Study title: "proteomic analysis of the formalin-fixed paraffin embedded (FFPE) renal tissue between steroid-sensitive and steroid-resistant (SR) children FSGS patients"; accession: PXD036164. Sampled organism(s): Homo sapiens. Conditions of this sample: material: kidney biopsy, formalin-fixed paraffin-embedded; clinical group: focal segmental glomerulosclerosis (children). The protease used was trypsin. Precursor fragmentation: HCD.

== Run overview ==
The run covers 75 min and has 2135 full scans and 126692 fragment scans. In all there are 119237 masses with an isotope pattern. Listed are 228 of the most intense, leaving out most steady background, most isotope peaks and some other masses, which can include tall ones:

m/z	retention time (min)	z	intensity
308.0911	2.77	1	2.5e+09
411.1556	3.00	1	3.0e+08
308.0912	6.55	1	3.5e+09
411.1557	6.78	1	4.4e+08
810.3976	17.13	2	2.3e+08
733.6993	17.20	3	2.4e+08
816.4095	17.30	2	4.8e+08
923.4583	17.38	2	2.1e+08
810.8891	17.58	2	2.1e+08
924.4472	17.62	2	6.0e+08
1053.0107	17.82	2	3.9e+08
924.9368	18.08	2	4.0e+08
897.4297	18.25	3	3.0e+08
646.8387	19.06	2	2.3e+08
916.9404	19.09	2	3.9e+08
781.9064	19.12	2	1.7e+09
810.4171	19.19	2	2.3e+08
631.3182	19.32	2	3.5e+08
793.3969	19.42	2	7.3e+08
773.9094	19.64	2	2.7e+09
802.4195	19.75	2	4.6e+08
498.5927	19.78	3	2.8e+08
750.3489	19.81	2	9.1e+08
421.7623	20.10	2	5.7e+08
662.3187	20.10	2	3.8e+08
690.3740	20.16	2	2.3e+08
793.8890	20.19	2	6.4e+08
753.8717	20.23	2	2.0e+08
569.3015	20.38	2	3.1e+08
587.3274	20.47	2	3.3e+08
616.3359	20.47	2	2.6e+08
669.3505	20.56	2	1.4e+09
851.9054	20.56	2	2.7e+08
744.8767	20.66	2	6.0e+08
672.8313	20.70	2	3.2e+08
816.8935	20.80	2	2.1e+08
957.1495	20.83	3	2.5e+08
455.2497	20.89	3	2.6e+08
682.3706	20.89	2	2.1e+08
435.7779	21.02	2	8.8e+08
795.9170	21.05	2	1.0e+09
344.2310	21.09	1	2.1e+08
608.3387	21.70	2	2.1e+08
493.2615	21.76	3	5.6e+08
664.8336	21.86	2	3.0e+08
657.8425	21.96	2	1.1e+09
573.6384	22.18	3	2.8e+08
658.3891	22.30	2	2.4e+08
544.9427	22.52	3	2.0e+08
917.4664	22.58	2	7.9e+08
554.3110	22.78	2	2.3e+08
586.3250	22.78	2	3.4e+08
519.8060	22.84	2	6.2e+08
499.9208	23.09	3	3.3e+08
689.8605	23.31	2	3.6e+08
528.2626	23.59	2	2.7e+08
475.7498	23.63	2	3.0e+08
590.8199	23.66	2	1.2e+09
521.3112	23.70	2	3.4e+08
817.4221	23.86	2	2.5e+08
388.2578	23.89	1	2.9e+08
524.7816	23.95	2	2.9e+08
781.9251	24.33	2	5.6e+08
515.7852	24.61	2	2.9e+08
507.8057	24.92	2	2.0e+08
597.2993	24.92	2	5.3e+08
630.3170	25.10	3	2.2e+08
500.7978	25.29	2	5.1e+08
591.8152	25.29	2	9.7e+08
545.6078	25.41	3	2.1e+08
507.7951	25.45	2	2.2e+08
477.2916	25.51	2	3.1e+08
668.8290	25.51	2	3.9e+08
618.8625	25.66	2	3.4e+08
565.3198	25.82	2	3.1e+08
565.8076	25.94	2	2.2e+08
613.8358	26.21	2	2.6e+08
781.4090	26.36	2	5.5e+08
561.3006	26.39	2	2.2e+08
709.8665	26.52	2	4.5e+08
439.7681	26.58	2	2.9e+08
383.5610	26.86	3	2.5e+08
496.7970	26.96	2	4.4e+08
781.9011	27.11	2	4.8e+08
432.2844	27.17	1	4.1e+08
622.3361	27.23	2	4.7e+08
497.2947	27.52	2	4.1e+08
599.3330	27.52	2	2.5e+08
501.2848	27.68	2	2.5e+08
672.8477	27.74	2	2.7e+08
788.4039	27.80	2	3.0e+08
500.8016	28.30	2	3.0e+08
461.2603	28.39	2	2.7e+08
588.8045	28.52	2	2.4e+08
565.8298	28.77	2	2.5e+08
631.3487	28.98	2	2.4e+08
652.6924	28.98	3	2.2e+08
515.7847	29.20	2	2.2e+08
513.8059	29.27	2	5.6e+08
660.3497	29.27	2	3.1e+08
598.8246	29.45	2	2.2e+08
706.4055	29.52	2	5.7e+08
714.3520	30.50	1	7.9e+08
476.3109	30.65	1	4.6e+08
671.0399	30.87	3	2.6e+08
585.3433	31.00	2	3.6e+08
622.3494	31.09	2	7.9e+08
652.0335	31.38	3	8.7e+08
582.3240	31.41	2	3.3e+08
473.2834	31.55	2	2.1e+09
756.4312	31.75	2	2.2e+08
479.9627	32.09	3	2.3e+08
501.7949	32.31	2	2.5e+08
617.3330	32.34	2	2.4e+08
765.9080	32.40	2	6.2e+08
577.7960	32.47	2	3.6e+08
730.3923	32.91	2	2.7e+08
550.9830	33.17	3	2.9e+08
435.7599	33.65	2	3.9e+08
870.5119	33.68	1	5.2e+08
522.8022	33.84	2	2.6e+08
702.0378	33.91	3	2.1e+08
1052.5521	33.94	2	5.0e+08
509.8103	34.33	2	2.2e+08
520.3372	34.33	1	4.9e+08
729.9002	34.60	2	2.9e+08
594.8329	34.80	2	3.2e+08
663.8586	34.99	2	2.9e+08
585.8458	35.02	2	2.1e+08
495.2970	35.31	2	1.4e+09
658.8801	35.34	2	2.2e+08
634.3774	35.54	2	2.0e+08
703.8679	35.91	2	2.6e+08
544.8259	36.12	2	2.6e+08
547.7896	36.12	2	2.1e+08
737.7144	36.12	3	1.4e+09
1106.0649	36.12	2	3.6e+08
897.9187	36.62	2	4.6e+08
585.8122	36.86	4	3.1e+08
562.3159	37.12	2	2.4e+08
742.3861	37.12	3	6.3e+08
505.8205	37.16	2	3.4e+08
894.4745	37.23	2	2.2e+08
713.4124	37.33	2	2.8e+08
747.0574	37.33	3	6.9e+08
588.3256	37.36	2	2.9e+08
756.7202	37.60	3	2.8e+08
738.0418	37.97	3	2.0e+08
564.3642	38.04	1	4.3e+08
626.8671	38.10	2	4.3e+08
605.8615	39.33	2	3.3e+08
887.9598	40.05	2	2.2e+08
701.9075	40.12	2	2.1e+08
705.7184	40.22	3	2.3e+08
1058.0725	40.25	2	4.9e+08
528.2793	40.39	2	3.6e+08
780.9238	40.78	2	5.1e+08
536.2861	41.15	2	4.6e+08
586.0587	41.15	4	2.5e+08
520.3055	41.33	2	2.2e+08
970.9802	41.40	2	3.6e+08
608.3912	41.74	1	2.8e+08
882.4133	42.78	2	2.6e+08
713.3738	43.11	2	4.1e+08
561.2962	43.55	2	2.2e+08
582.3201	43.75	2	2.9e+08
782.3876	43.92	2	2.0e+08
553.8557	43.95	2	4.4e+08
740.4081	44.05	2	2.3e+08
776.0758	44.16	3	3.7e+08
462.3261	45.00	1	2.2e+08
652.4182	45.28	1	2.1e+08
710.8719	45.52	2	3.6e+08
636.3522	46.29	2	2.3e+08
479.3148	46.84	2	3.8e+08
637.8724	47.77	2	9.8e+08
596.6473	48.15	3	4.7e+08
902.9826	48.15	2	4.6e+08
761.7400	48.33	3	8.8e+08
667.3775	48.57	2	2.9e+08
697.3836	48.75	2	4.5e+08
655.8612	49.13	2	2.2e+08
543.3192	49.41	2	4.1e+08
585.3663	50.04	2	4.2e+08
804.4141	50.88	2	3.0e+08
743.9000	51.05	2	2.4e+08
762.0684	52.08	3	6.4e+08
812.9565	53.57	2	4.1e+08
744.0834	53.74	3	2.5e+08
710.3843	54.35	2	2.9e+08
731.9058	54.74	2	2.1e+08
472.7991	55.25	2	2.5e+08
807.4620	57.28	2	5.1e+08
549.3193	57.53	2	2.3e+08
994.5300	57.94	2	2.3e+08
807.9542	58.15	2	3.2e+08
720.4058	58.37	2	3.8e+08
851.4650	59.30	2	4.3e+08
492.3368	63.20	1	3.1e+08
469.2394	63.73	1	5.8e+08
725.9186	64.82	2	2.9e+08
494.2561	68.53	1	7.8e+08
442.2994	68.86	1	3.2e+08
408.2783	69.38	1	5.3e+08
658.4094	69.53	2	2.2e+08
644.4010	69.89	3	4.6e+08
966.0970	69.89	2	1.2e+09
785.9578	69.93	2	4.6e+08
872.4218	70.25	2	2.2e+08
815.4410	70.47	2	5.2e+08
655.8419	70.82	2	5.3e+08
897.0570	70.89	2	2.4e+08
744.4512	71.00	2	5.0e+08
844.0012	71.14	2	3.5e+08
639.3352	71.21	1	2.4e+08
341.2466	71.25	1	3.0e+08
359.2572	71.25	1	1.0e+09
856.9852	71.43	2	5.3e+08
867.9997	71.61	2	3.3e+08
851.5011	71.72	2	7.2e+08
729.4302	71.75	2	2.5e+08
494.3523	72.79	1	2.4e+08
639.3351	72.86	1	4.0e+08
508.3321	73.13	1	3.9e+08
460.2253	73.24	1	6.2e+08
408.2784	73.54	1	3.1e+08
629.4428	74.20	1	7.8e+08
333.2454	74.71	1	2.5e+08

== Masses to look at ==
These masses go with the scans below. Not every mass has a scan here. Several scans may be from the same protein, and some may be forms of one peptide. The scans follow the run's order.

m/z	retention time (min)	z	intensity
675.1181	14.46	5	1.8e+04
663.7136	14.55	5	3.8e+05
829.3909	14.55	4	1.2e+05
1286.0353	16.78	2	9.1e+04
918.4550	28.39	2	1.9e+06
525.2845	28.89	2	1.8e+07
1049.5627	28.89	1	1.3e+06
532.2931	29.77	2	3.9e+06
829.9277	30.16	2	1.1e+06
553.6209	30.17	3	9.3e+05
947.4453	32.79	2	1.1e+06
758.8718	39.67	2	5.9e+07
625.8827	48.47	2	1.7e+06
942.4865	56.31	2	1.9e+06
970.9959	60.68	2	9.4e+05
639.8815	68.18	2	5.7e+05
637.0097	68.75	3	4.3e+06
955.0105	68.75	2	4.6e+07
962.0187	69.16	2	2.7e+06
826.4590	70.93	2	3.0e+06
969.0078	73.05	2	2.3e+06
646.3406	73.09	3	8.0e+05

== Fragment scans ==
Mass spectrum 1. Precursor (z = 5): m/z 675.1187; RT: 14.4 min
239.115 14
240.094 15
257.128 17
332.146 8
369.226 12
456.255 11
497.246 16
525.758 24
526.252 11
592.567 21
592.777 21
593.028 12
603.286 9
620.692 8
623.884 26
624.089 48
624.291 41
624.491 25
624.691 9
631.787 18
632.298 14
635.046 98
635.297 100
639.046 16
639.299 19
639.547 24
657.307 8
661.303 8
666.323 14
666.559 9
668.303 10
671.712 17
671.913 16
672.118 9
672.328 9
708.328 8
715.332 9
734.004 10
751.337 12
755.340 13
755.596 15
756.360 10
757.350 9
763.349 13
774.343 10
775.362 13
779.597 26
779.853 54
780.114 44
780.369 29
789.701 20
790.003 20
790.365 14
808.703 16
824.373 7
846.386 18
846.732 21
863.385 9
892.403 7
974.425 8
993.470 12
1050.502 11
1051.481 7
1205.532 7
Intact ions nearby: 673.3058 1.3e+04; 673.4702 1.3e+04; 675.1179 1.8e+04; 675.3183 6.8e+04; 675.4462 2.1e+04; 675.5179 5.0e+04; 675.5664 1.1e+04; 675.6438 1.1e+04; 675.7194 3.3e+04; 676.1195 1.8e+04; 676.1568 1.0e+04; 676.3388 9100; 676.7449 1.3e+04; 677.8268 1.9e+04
What each peak is: no ion series assigned
Rank 1: no confident match

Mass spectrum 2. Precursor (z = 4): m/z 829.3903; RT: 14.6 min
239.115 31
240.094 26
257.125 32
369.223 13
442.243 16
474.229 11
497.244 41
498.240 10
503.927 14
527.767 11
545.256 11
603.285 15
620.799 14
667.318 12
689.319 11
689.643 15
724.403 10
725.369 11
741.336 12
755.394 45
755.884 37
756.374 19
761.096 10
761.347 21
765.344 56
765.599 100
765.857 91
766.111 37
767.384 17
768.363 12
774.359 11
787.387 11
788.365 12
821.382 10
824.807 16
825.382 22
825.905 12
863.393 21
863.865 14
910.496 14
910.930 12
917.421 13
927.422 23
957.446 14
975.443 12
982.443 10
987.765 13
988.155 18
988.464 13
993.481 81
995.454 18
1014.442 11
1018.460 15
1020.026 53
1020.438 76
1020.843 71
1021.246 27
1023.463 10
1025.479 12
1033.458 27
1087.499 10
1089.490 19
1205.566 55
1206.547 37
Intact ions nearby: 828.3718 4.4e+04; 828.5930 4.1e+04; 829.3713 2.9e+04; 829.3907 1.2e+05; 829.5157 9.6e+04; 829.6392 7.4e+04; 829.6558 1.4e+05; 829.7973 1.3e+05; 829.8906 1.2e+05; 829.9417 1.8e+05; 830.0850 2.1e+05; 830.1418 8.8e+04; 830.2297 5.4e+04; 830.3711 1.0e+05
What each peak is:
369.223  y(3) +PPR
767.384  y(7)
993.481  y(9) +PE
497.244  y(9)^2
1205.566  y(11) +PD
603.285  y(11)^2
667.318  y(12)^2 +K
1018.460  y(19)^2
917.421  y(25)^3
987.765  y(27)^3 +PN
257.125  b(2) +QQ
1206.547  y(22)-NH3^2
239.115  b(2)-H2O
240.094  b(2)-NH3
982.443  b(18)-H2O^2
Rank 1: QQPPNSFSQQHSETQGAEKPDPESSHSPPR
Chance of being right: 90%
From: Ubiquinone biosynthesis protein COQ9, mitochondrial (COQ9, O75208)

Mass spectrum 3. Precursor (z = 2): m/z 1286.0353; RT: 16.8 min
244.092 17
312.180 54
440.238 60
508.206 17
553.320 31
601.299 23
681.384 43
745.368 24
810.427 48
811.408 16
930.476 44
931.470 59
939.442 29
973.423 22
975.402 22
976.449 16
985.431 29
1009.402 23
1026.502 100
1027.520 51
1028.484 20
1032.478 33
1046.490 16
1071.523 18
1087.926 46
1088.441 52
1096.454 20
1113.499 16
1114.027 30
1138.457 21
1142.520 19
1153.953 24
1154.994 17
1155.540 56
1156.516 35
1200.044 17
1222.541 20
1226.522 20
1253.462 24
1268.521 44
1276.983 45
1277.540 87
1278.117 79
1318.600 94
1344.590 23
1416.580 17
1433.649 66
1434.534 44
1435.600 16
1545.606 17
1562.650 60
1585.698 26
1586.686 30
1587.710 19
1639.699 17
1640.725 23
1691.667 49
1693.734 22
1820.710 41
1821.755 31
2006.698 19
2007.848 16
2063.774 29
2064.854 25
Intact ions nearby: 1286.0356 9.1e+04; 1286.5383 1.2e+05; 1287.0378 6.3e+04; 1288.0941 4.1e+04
What each peak is:
312.180  y(2) +HR
440.238  y(3) +Q
553.320  y(4) +L
681.384  y(5) +Q
810.427  y(6) +E
1026.502  y(8) +SE
1155.540  y(9) +E
1318.600  y(10) +Y
1433.649  y(11) +D
1562.650  y(12) +E
975.402  y(15)^2 +EEE
1096.454  y(18)^2 +QGG
1153.953  y(19)^2 +D
508.206  b(4)
1253.462  b(11)
1416.580  y(11)-NH3
1087.926  y(18)-NH3^2
244.092  GGE internal
Rank 1: YTDQGGEEEEDYESEEQLQHR
Chance of being right: 99%
From: Ubiquinone biosynthesis protein COQ9, mitochondrial (COQ9, O75208)

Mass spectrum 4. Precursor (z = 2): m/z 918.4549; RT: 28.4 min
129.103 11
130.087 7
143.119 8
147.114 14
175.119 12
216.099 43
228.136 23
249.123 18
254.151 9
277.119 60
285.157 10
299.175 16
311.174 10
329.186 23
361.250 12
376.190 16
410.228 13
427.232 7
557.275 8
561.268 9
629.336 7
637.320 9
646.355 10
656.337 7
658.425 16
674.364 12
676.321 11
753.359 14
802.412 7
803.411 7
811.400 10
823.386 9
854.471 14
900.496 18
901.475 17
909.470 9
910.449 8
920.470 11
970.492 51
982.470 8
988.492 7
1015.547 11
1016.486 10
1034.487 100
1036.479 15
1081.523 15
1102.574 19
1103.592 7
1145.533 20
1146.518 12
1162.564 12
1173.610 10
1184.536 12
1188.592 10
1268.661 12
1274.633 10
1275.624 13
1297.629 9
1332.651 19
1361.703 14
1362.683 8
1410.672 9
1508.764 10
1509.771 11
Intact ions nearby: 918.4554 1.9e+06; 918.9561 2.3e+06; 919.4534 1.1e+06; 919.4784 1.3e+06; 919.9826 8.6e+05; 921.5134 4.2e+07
What each peak is:
147.114  y(1) +K
361.250  y(3) +TL
637.320  y(5) +EM(+15.99)
823.386  y(7) +GE
1034.487  y(9) +PN
1275.624  y(11) +LQ
1332.651  y(12) +G
277.119  b(2) +FE
376.190  b(3) +V
561.268  b(5) +QG
674.364  b(6) +L
802.412  b(7) +Q
129.103  y(1)-H2O
130.087  y(1)-NH3
970.492  y(9)-CH4SO
1016.486  y(9)-H2O
1145.533  y(10)-NH3
1268.661  y(12)-CH4SO
656.337  b(6)-H2O
249.123  a(2)
646.355  a(6)
285.157  VQG internal
299.175  QGL internal
427.232  QGLQ internal
803.411  b(7) iso1
Rank 1: FEVQGLQPNGEEM(+15.99)TLK
Chance of being right: 99%
From: Ubiquitin-like modifier-activating enzyme 1 (UBA1, P22314)
Further peaks fit a co-eluting peptide: SQIFSTASDNQPTVTIK (2+), giving b(2) 216.099, b(3) 329.186, y(9) 1015.547, y(10) 1102.574, y(11) 1173.610, y(13) 1361.703, y(14) 1508.764

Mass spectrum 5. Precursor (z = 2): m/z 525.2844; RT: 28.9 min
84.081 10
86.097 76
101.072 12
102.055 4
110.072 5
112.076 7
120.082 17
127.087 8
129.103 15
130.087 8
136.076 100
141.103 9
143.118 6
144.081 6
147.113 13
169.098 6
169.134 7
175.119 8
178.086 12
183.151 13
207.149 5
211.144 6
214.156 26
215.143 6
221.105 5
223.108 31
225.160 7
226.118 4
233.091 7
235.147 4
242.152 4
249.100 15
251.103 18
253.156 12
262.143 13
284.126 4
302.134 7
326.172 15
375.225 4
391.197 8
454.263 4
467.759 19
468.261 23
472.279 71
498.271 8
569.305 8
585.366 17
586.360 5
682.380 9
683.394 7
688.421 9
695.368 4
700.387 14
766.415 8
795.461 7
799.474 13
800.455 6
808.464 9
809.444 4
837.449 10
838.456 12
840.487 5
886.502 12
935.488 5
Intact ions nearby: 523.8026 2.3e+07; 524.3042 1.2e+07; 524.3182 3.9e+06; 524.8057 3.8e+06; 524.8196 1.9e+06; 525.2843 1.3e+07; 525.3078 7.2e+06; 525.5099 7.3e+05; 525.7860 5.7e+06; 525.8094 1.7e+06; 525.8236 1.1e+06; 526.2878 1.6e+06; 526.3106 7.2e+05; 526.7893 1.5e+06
What each peak is:
147.113  y(1) +K
262.143  y(2) +D
375.225  y(3) +L
472.279  y(4) +P
585.366  y(5) +I
700.387  y(6) +D
886.502  y(8) +SV
251.103  b(2) +YS
129.103  y(1)-H2O
130.087  y(1)-NH3
454.263  y(4)-H2O
682.380  y(6)-H2O
233.091  b(2)-H2O
223.108  a(2)
183.151  IP-CO internal
211.144  IP internal
284.126  SVD-H2O internal
302.134  SVD internal
326.172  DIP internal
84.081  imm K-NH3
86.097  imm L/I
136.076  imm Y
Rank 1: YSVDIPLDK
Chance of being right: 99%
From: Large ribosomal subunit protein eL27 (RPL27, P61353)

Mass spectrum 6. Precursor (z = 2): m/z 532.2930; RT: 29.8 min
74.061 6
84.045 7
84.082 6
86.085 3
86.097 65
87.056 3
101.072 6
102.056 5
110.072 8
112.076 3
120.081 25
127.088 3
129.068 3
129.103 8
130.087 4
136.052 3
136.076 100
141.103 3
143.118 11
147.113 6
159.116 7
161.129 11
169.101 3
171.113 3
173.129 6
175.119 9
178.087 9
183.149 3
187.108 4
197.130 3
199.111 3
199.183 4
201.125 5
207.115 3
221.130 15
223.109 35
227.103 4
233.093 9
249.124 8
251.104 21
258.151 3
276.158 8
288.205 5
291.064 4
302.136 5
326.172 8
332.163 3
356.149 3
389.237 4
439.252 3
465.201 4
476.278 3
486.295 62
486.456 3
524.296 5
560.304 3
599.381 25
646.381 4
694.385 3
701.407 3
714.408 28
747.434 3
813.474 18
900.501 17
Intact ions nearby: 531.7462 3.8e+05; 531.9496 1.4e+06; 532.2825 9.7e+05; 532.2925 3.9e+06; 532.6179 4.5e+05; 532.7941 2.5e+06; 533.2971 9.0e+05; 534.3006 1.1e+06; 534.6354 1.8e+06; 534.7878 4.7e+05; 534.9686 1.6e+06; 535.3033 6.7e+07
What each peak is: no ion series assigned
Rank 1: no peptide assigned

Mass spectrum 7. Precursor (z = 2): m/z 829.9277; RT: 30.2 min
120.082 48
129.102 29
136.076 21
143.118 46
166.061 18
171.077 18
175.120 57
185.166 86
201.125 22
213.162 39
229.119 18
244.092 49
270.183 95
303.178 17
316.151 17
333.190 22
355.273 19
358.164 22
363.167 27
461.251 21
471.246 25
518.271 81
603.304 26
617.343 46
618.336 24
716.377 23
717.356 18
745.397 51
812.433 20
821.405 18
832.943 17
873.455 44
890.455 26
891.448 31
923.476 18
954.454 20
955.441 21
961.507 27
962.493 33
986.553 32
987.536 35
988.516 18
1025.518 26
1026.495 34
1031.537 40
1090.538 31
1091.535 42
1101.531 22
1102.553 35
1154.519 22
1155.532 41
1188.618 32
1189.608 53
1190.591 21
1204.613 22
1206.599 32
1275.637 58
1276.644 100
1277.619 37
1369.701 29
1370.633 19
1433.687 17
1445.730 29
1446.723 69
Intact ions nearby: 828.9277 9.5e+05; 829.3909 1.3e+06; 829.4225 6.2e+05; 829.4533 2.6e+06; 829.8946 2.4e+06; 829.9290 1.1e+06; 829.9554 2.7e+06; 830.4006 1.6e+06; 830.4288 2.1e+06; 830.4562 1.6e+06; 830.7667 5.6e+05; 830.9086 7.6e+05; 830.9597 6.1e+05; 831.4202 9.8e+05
What each peak is:
175.120  y(1) +R
303.178  y(3) +AG
923.476  y(9)
1206.599  y(12) +GPE
821.405  precursor-NH3^2
120.082  imm F
136.076  imm Y
Rank 1: K(+14.02)FYGPEGPYGVFAGR
Chance of being right: 40%
From: Membrane-associated progesterone receptor component 1 (PGRMC1, O00264), if the peptide is right

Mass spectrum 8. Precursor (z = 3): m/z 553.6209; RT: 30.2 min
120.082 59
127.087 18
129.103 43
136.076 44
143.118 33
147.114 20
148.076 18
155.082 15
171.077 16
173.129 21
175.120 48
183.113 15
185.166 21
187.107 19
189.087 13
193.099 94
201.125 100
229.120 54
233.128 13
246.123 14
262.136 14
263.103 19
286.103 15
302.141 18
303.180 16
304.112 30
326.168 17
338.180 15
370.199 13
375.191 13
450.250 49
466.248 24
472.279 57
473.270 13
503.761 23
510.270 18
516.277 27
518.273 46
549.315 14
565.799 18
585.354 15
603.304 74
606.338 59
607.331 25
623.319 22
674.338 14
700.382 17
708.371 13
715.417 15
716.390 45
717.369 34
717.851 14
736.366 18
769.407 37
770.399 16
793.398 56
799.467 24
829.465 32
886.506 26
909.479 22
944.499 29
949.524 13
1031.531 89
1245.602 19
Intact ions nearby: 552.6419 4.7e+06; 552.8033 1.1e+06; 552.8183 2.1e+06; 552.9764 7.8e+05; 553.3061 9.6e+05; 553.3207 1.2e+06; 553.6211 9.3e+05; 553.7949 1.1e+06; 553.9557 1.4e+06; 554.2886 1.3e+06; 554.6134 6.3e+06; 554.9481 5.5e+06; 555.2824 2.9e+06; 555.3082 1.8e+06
What each peak is:
175.120  y(1) +R
303.180  y(3) +AG
450.250  y(4) +F
549.315  y(5) +V
606.338  y(6) +G
769.407  y(7) +Y
510.270  b(4)
607.331  b(5) +P
736.366  b(6) +E
793.398  b(7) +G
708.371  a(6)
120.082  imm F
136.076  imm Y
Rank 1: K(+14.02)FYGPEGPYGVFAGR
Chance of being right: 65%
Not ruled out: KFYGPE(+14.02)GPYGVFAGR (10%)
The peaks do not settle the modification site.
From: Membrane-associated progesterone receptor component 1 (PGRMC1, O00264), if the peptide is right

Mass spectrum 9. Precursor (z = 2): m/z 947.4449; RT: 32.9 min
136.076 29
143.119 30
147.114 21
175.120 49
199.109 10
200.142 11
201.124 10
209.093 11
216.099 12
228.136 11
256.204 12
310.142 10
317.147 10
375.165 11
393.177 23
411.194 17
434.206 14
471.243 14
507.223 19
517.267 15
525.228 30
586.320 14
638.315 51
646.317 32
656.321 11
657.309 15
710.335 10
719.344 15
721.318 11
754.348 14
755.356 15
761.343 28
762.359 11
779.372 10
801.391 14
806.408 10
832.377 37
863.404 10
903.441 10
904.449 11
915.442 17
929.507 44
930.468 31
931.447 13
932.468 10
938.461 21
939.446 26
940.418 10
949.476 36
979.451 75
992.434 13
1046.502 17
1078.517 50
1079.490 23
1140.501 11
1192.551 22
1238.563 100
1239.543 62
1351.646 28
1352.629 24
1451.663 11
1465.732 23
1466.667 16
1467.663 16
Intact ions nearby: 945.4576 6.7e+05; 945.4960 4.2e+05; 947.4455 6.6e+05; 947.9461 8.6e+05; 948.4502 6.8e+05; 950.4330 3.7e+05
What each peak is:
175.120  y(1) +R
517.267  y(4) +QVD
646.317  y(5) +E
761.343  y(6) +D
832.377  y(7) +A
979.451  y(8) +F
1078.517  y(9) +V
1238.563  y(10) +C(+57.02)
1351.646  y(11) +I
656.321  b(6)
915.442  b(8) +C(+57.02)V
209.093  b(2)-H2O
310.142  b(3)-H2O
411.194  b(4)-H2O
525.228  b(5)-H2O
638.315  b(6)-H2O
199.109  a(2)
216.099  TN internal
228.136  NI internal
317.147  TTN internal
Rank 1: EPTTNIC(+57.02)VFADEQVDR
Chance of being right: 99%
From: Trans-3-hydroxy-L-proline dehydratase (L3HYPDH, Q96EM0)

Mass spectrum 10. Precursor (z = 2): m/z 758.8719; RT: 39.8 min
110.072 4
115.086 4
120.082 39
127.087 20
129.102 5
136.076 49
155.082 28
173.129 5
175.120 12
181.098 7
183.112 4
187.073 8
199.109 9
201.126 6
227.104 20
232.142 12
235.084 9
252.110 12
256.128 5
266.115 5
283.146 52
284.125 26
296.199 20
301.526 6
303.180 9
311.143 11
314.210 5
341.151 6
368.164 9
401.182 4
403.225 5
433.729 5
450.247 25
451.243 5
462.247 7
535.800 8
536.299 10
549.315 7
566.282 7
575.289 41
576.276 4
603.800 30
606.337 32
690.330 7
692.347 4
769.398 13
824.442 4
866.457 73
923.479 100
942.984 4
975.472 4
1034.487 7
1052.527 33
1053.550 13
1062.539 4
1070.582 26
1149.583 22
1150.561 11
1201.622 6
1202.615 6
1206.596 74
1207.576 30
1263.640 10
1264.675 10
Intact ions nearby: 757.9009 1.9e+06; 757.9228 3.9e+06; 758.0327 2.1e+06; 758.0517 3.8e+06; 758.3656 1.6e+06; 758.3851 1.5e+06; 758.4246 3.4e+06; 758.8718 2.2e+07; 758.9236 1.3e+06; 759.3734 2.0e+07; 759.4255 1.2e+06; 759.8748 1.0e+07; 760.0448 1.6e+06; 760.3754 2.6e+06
What each peak is:
175.120  y(1) +R
232.142  y(2) +G
303.180  y(3) +A
450.247  y(4) +F
549.315  y(5) +V
606.337  y(6) +G
769.398  y(7) +Y
866.457  y(8) +P
433.729  y(8)^2
923.479  y(9) +G
462.247  y(9)^2
1052.527  y(10) +E
1149.583  y(11) +P
575.289  y(11)^2
1206.596  y(12) +G
603.800  y(12)^2
311.143  b(2) +FY
368.164  b(3) +G
1034.487  y(10)-H2O
566.282  y(11)-H2O^2
283.146  a(2)
127.087  GP-CO internal
155.082  GP internal
187.073  EG internal
199.109  PE-CO internal
227.104  PE internal
266.115  GPE-H2O internal
284.125  GPE internal
341.151  GPEG internal
120.082  imm F
136.076  imm Y
Rank 1: FYGPEGPYGVFAGR
Chance of being right: 99%
From: Membrane-associated progesterone receptor component 1 (PGRMC1, O00264)

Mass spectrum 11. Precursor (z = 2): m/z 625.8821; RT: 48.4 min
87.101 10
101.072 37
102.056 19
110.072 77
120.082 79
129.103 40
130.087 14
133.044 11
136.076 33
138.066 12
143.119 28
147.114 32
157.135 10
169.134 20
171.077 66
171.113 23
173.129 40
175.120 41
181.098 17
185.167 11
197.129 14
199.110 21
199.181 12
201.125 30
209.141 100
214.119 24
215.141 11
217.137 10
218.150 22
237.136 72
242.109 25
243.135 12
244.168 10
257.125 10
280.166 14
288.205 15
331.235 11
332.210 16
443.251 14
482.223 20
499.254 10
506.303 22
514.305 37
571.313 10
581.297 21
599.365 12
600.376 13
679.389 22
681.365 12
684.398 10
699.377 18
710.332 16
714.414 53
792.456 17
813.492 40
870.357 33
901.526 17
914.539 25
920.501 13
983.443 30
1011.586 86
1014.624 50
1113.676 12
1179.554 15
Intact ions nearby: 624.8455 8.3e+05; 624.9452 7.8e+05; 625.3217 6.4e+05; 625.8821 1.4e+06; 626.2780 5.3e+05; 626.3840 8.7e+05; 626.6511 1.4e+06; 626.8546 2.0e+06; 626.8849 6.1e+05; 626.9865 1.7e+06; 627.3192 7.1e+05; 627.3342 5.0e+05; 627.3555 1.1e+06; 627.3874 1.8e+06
What each peak is:
147.114  y(1) +K
218.150  y(2) +A
331.235  y(3) +L
901.526  y(8)
1014.624  y(9) +L
1113.676  y(10) +V
237.136  b(2) +HV
679.389  b(6)
792.456  b(7) +I
129.103  y(1)-H2O
130.087  y(1)-NH3
201.125  y(2)-NH3
332.210  b(3)-H2O
209.141  a(2)
101.072  imm Q
110.072  imm H
Rank 1: HVLDTLIQLAK
Chance of being right: 99%
From: E3 ubiquitin-protein ligase HUWE1 (HUWE1, Q7Z6Z7)
Further peaks fit a co-eluting peptide: TVIEQQPVLC(+57.02)EVFC(+57.02)R (3+), giving y(1) 175.120, b(4) 443.251, y(3) 482.223, b(5) 571.313, y(5) 710.332, y(6) 870.357, y(7) 983.443

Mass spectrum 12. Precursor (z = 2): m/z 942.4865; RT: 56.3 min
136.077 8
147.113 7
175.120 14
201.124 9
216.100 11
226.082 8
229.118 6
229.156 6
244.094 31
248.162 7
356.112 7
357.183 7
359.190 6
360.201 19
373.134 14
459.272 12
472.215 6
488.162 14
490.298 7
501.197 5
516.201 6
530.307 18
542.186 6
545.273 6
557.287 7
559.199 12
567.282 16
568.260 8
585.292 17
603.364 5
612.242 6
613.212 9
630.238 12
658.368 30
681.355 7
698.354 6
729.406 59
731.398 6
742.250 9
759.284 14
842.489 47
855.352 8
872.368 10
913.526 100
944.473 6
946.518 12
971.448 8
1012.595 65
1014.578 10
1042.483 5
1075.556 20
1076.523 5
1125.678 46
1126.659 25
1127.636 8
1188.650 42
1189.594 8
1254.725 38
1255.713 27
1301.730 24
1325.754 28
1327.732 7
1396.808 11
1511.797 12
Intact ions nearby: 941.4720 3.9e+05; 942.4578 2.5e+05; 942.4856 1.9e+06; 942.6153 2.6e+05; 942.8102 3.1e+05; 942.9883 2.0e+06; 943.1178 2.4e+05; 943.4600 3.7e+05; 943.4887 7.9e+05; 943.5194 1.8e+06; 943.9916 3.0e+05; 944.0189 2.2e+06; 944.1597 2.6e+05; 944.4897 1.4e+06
What each peak is:
175.120  y(1) +R
360.201  y(3) +NA
459.272  y(4) +V
530.307  y(5) +A
658.368  y(6) +Q
729.406  y(7) +A
842.489  y(8) +L
913.526  y(9) +A
1012.595  y(10) +V
1125.678  y(11) +L
1254.725  y(12) +E
1325.754  y(13) +A
1396.808  y(14) +A
244.094  b(2) +NE
373.134  b(3) +E
488.162  b(4) +D
559.199  b(5) +A
630.238  b(6) +A
759.284  b(7) +E
872.368  b(8) +L
971.448  b(9) +V
1042.483  b(10) +A
226.082  b(2)-H2O
356.112  b(3)-NH3
613.212  b(6)-NH3
742.250  b(7)-NH3
855.352  b(8)-NH3
216.100  a(2)
Rank 1: NEEDAAELVALAQAVNAR
Chance of being right: 99%
From: Ubiquitin-like modifier-activating enzyme 1 (UBA1, P22314)

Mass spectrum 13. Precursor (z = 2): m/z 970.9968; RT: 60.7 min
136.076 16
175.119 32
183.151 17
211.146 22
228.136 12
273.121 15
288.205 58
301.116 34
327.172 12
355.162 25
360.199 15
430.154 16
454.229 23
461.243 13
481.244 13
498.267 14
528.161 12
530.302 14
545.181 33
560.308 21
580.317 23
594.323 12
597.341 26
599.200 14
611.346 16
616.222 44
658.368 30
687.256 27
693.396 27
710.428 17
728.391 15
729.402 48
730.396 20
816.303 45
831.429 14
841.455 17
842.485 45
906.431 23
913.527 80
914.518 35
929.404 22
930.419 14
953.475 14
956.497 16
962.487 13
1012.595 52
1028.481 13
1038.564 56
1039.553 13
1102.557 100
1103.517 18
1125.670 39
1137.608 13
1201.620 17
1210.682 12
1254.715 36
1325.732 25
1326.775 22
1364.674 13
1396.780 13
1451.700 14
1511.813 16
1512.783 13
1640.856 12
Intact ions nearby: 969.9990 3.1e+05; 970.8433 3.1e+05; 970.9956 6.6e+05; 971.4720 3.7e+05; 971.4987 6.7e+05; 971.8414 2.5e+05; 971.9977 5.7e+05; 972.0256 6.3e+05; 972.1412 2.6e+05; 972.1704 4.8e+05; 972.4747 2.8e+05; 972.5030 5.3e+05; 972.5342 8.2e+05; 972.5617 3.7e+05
Compared with scan 12, this peptide measures about 57.02 Da heavier. Recurring here: that scan's y(7), y(8), y(9), y(10), y(11), y(12), y(13) and y(14). Shifted by that mass: that scan's b(2) to 301.116, b(3) to 430.154, b(4) to 545.181, b(5) to 616.222, b(6) to 687.256.
What each peak is:
175.119  y(1) +R
360.199  y(3) +NA
530.302  y(5) +AV
658.368  y(6) +Q
729.402  y(7) +A
842.485  y(8) +L
913.527  y(9) +A
1012.595  y(10) +V
1125.670  y(11) +L
1254.715  y(12) +E
1325.732  y(13) +A
1396.780  y(14) +A
1511.813  y(15) +D
1640.856  y(16) +E
301.116  b(2) +(+57.02)-NE
430.154  b(3) +E
545.181  b(4) +D
616.222  b(5) +A
687.256  b(6) +A
816.303  b(7) +E
528.161  b(4)-NH3
599.200  b(5)-NH3
273.121  a(2)
962.487  precursor-NH3^2
Rank 1: (+57.02)-NEEDAAELVALAQAVNAR
Chance of being right: 60%
Not ruled out: NE(+57.02)EDAAELVALAQAVNAR (10%)
The peaks do not settle the modification site.
From: Ubiquitin-like modifier-activating enzyme 1 (UBA1, P22314), if the peptide is right

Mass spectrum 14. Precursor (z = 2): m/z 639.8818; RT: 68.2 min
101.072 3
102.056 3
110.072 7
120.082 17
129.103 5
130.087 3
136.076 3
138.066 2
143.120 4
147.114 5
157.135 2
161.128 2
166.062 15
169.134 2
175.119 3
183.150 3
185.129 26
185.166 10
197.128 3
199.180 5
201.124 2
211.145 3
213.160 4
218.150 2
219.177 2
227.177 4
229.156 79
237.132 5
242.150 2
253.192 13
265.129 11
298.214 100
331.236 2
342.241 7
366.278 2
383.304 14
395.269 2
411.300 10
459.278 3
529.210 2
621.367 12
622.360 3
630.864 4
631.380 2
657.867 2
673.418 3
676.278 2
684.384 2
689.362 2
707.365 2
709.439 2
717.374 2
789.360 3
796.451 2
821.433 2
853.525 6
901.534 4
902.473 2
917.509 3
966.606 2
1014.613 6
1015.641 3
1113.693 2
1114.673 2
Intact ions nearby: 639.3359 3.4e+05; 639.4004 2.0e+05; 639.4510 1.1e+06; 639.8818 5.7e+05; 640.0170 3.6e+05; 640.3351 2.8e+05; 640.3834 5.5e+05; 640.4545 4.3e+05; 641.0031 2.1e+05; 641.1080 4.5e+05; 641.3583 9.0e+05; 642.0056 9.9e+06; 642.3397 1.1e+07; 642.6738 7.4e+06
Against scan 11, the neutral mass is about 28.00 Da heavier. Recurring here: scan 11's y(1), y(2), y(3), y(8), y(9) and y(10). Moved by the same mass: that scan's b(2) to 265.129.
What each peak is:
147.114  y(1) +K
218.150  y(2) +A
331.236  y(3) +L
901.534  y(8)
1014.613  y(9) +L
1113.693  y(10) +V
166.062  b(1) +(+27.99)-H
265.129  b(2) +V
707.365  b(6)
129.103  y(1)-H2O
130.087  y(1)-NH3
201.124  y(2)-NH3
689.362  b(6)-H2O
138.066  a(1)
237.132  a(2)
630.864  precursor-H2O^2
101.072  imm Q
110.072  imm H
Rank 1: (+27.99)-HVLDTLIQLAK
Chance of being right: 90%
From: E3 ubiquitin-protein ligase HUWE1 (HUWE1, Q7Z6Z7)

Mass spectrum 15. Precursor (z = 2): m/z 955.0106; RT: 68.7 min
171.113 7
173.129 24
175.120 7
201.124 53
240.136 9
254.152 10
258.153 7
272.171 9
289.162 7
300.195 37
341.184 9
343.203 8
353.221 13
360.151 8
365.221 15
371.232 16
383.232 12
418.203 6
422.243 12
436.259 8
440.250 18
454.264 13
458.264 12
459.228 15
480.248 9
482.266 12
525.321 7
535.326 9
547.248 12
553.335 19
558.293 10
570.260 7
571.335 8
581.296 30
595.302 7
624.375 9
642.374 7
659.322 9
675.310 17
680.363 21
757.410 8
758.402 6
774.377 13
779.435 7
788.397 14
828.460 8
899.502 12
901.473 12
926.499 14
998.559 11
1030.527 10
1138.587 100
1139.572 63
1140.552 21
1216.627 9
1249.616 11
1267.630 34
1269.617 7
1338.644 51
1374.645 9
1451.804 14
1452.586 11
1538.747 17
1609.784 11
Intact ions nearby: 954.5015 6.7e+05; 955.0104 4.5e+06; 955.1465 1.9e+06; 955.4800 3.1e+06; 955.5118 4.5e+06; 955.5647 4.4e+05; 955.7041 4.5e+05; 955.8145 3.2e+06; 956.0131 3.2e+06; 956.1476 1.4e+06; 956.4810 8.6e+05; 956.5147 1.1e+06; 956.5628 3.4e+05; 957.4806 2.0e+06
What each peak is:
365.221  y(3) +FAK
480.248  y(4) +D
581.296  y(5) +T
680.363  y(6) +V
779.435  y(7) +V
926.499  y(8) +F
1138.587  y(10) +PD
1267.630  y(11) +E
1338.644  y(12) +A
1538.747  y(14) +SL
1609.784  y(15) +A
201.124  b(2) +SL
300.195  b(3) +V
371.232  b(4) +A
458.264  b(5) +S
571.335  b(6) +L
642.374  b(7) +A
1249.616  y(11)-H2O
353.221  b(4)-H2O
440.250  b(5)-H2O
553.335  b(6)-H2O
624.375  b(7)-H2O
173.129  a(2)
171.113  VA internal
459.228  PDFV internal
558.293  PDFVV internal
Rank 1: SLVASLAEPDFVVTDFAK
Chance of being right: 99%
From: Ubiquitin-like modifier-activating enzyme 1 (UBA1, P22314)

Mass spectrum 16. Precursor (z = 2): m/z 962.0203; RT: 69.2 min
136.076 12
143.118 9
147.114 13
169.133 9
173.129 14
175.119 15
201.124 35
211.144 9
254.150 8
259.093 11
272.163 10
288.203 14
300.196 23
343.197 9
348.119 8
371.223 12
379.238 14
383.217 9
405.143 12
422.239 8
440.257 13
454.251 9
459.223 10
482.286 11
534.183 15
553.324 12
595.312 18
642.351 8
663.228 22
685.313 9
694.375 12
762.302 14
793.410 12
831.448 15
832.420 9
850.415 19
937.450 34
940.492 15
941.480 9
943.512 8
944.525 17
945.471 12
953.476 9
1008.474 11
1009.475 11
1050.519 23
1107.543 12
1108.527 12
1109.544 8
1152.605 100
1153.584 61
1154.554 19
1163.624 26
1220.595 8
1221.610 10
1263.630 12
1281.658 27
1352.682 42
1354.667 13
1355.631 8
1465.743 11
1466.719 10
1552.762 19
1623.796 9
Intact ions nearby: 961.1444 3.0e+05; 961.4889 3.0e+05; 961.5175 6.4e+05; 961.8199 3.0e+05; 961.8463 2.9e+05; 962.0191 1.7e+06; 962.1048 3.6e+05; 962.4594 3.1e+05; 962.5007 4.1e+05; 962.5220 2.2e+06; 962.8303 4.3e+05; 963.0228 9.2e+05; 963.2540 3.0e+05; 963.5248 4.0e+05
What each peak is: no ion series assigned
Rank 1: none found

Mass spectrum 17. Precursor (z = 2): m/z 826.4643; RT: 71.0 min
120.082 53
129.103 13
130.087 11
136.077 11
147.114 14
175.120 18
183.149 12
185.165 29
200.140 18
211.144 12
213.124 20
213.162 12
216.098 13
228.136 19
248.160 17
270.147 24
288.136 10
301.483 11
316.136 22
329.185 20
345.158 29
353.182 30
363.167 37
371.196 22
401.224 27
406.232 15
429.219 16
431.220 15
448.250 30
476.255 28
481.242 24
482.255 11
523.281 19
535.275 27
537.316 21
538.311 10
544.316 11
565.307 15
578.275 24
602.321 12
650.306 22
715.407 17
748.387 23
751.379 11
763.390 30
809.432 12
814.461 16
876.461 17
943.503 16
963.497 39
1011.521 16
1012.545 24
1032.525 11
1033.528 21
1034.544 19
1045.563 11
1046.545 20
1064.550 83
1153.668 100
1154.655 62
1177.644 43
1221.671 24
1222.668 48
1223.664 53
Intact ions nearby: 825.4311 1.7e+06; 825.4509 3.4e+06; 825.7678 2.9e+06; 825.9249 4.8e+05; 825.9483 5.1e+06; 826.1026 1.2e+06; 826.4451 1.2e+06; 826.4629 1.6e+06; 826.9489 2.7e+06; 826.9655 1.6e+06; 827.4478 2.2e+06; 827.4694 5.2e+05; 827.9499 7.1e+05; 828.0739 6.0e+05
What each peak is:
175.120  y(1) +R
602.321  y(5)
715.407  y(6) +L
1153.668  y(10)
213.124  b(2) +(+27.99)-LA
270.147  b(3) +G
371.196  b(4) +T
353.182  b(4)-H2O
481.242  b(5)-H2O
Rank 1: (+27.99)-LAGTQPLEVLEAVQR
Chance of being right: 85%
From: Ubiquitin-like modifier-activating enzyme 1 (UBA1, P22314)

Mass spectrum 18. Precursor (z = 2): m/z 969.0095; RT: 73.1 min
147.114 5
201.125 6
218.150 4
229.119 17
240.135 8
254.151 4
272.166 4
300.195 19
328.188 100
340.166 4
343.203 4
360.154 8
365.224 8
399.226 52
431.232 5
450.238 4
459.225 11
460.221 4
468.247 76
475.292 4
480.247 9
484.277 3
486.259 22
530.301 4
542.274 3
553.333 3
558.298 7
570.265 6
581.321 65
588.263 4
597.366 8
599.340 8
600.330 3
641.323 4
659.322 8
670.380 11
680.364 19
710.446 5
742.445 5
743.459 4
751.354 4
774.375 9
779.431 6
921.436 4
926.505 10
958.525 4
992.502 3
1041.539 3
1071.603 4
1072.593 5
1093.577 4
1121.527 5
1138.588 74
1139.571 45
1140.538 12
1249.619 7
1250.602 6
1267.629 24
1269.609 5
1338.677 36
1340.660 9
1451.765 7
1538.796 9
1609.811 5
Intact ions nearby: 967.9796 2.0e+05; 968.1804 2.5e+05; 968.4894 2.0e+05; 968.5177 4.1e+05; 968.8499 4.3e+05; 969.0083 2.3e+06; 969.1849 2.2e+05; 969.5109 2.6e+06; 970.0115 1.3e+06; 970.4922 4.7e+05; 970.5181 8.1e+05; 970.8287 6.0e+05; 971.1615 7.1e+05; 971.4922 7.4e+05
Compared with scan 15, the neutral mass is about 28.00 Da heavier. Recurring here: that scan's y(3), y(4), y(6), y(7), y(8), y(10), y(11) and y(15). Shifted by that mass: that scan's b(2) to 229.119, b(3) to 328.188, b(4) to 399.226, b(5) to 486.259, b(6) to 599.340.
What each peak is:
147.114  y(1) +K
218.150  y(2) +A
365.224  y(3) +F
480.247  y(4) +D
680.364  y(6) +VT
779.431  y(7) +V
926.505  y(8) +F
1041.539  y(9) +D
1138.588  y(10) +P
1267.629  y(11) +E
1338.677  y(12) +A
1451.765  y(13) +L
1538.796  y(14) +S
1609.811  y(15) +A
229.119  b(2) +(+27.99)-SL
328.188  b(3) +V
399.226  b(4) +A
486.259  b(5) +S
599.340  b(6) +L
670.380  b(7) +A
1249.619  y(11)-H2O
1250.602  y(11)-NH3
468.247  b(5)-H2O
581.321  b(6)-H2O
201.125  a(2)
300.195  a(3)
459.225  PDFV internal
558.298  PDFVV internal
Rank 1: (+27.99)-SLVASLAEPDFVVTDFAK
Chance of being right: 90%
From: Ubiquitin-like modifier-activating enzyme 1 (UBA1, P22314)

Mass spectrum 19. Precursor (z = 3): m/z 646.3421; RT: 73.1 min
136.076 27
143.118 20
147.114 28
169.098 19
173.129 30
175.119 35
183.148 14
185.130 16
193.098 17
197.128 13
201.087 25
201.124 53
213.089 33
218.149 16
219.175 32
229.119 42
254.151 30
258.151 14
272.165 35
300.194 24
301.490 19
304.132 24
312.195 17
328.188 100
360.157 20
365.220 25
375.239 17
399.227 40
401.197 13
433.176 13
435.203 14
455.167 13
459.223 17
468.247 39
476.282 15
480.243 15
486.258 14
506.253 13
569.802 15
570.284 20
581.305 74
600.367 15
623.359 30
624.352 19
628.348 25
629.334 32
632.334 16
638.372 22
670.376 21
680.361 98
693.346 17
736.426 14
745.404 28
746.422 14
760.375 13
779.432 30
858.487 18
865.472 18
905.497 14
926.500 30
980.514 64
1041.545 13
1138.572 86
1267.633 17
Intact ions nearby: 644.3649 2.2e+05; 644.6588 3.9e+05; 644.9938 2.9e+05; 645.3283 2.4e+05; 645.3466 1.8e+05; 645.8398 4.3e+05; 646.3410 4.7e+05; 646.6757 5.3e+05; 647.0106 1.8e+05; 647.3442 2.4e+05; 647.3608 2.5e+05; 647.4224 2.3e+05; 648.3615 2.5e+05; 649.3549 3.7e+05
Same neutral mass as scan 18, at another charge and at about the same time. Shared peaks include that scan's y(3), y(4), y(6), y(7), y(8), y(9), y(10) and y(11).
What each peak is:
147.114  y(1) +K
218.149  y(2) +A
365.220  y(3) +F
480.243  y(4) +D
680.361  y(6) +VT
779.432  y(7) +V
926.500  y(8) +F
1041.545  y(9) +D
1138.572  y(10) +P
569.802  y(10)^2
1267.633  y(11) +E
229.119  b(2) +(+27.99)-SL
328.188  b(3) +V
399.227  b(4) +A
486.258  b(5) +S
670.376  b(7) +LA
468.247  b(5)-H2O
201.124  a(2)
300.194  a(3)
185.130  LA internal
201.087  AE internal
213.089  PD internal
360.157  PDF internal
459.223  PDFV internal
Rank 1: (+27.99)-SLVASLAEPDFVVTDFAK
Chance of being right: 90%
From: Ubiquitin-like modifier-activating enzyme 1 (UBA1, P22314)

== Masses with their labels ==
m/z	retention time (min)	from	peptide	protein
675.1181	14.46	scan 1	unknown	-
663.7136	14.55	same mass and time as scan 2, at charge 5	QQPPNSFSQQHSETQGAEKPDPESSHSPPR	COQ9
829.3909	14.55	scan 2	QQPPNSFSQQHSETQGAEKPDPESSHSPPR	COQ9
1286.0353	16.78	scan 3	YTDQGGEEEEDYESEEQLQHR	COQ9
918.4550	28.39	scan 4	FEVQGLQPNGEEM(+15.99)TLK	UBA1
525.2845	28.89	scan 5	YSVDIPLDK	RPL27
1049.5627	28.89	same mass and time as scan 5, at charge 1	YSVDIPLDK	RPL27
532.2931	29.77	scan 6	unknown	-
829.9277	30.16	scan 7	K(+14.02)FYGPEGPYGVFAGR (only a guess)	PGRMC1, if the peptide is right
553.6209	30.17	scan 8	K(+14.02)FYGPEGPYGVFAGR (uncertain)	PGRMC1, if the peptide is right
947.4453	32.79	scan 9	EPTTNIC(+57.02)VFADEQVDR	L3HYPDH
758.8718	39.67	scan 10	FYGPEGPYGVFAGR	PGRMC1
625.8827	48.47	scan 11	HVLDTLIQLAK	HUWE1
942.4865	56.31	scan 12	NEEDAAELVALAQAVNAR	UBA1
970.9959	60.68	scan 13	(+57.02)-NEEDAAELVALAQAVNAR (uncertain)	UBA1, if the peptide is right
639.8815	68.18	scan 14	(+27.99)-HVLDTLIQLAK	HUWE1
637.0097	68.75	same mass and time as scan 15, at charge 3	SLVASLAEPDFVVTDFAK	UBA1
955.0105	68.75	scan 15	SLVASLAEPDFVVTDFAK	UBA1
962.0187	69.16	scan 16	unknown	-
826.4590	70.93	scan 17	(+27.99)-LAGTQPLEVLEAVQR	UBA1
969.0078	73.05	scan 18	(+27.99)-SLVASLAEPDFVVTDFAK	UBA1
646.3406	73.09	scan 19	(+27.99)-SLVASLAEPDFVVTDFAK	UBA1

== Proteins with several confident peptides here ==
- Scans 2 and 3: 2 peptides of Ubiquinone biosynthesis protein COQ9, mitochondrial (COQ9, O75208). These scans cover residues 52-102 of its 318 residues.
- Scans 4, 12, 15, 17, 18 and 19: 4 peptides of Ubiquitin-like modifier-activating enzyme 1 (UBA1, P22314). These scans cover residues 305-322, 351-368, 679-693 and 958-973 of its 1058 residues. Scan 13 may belong here too.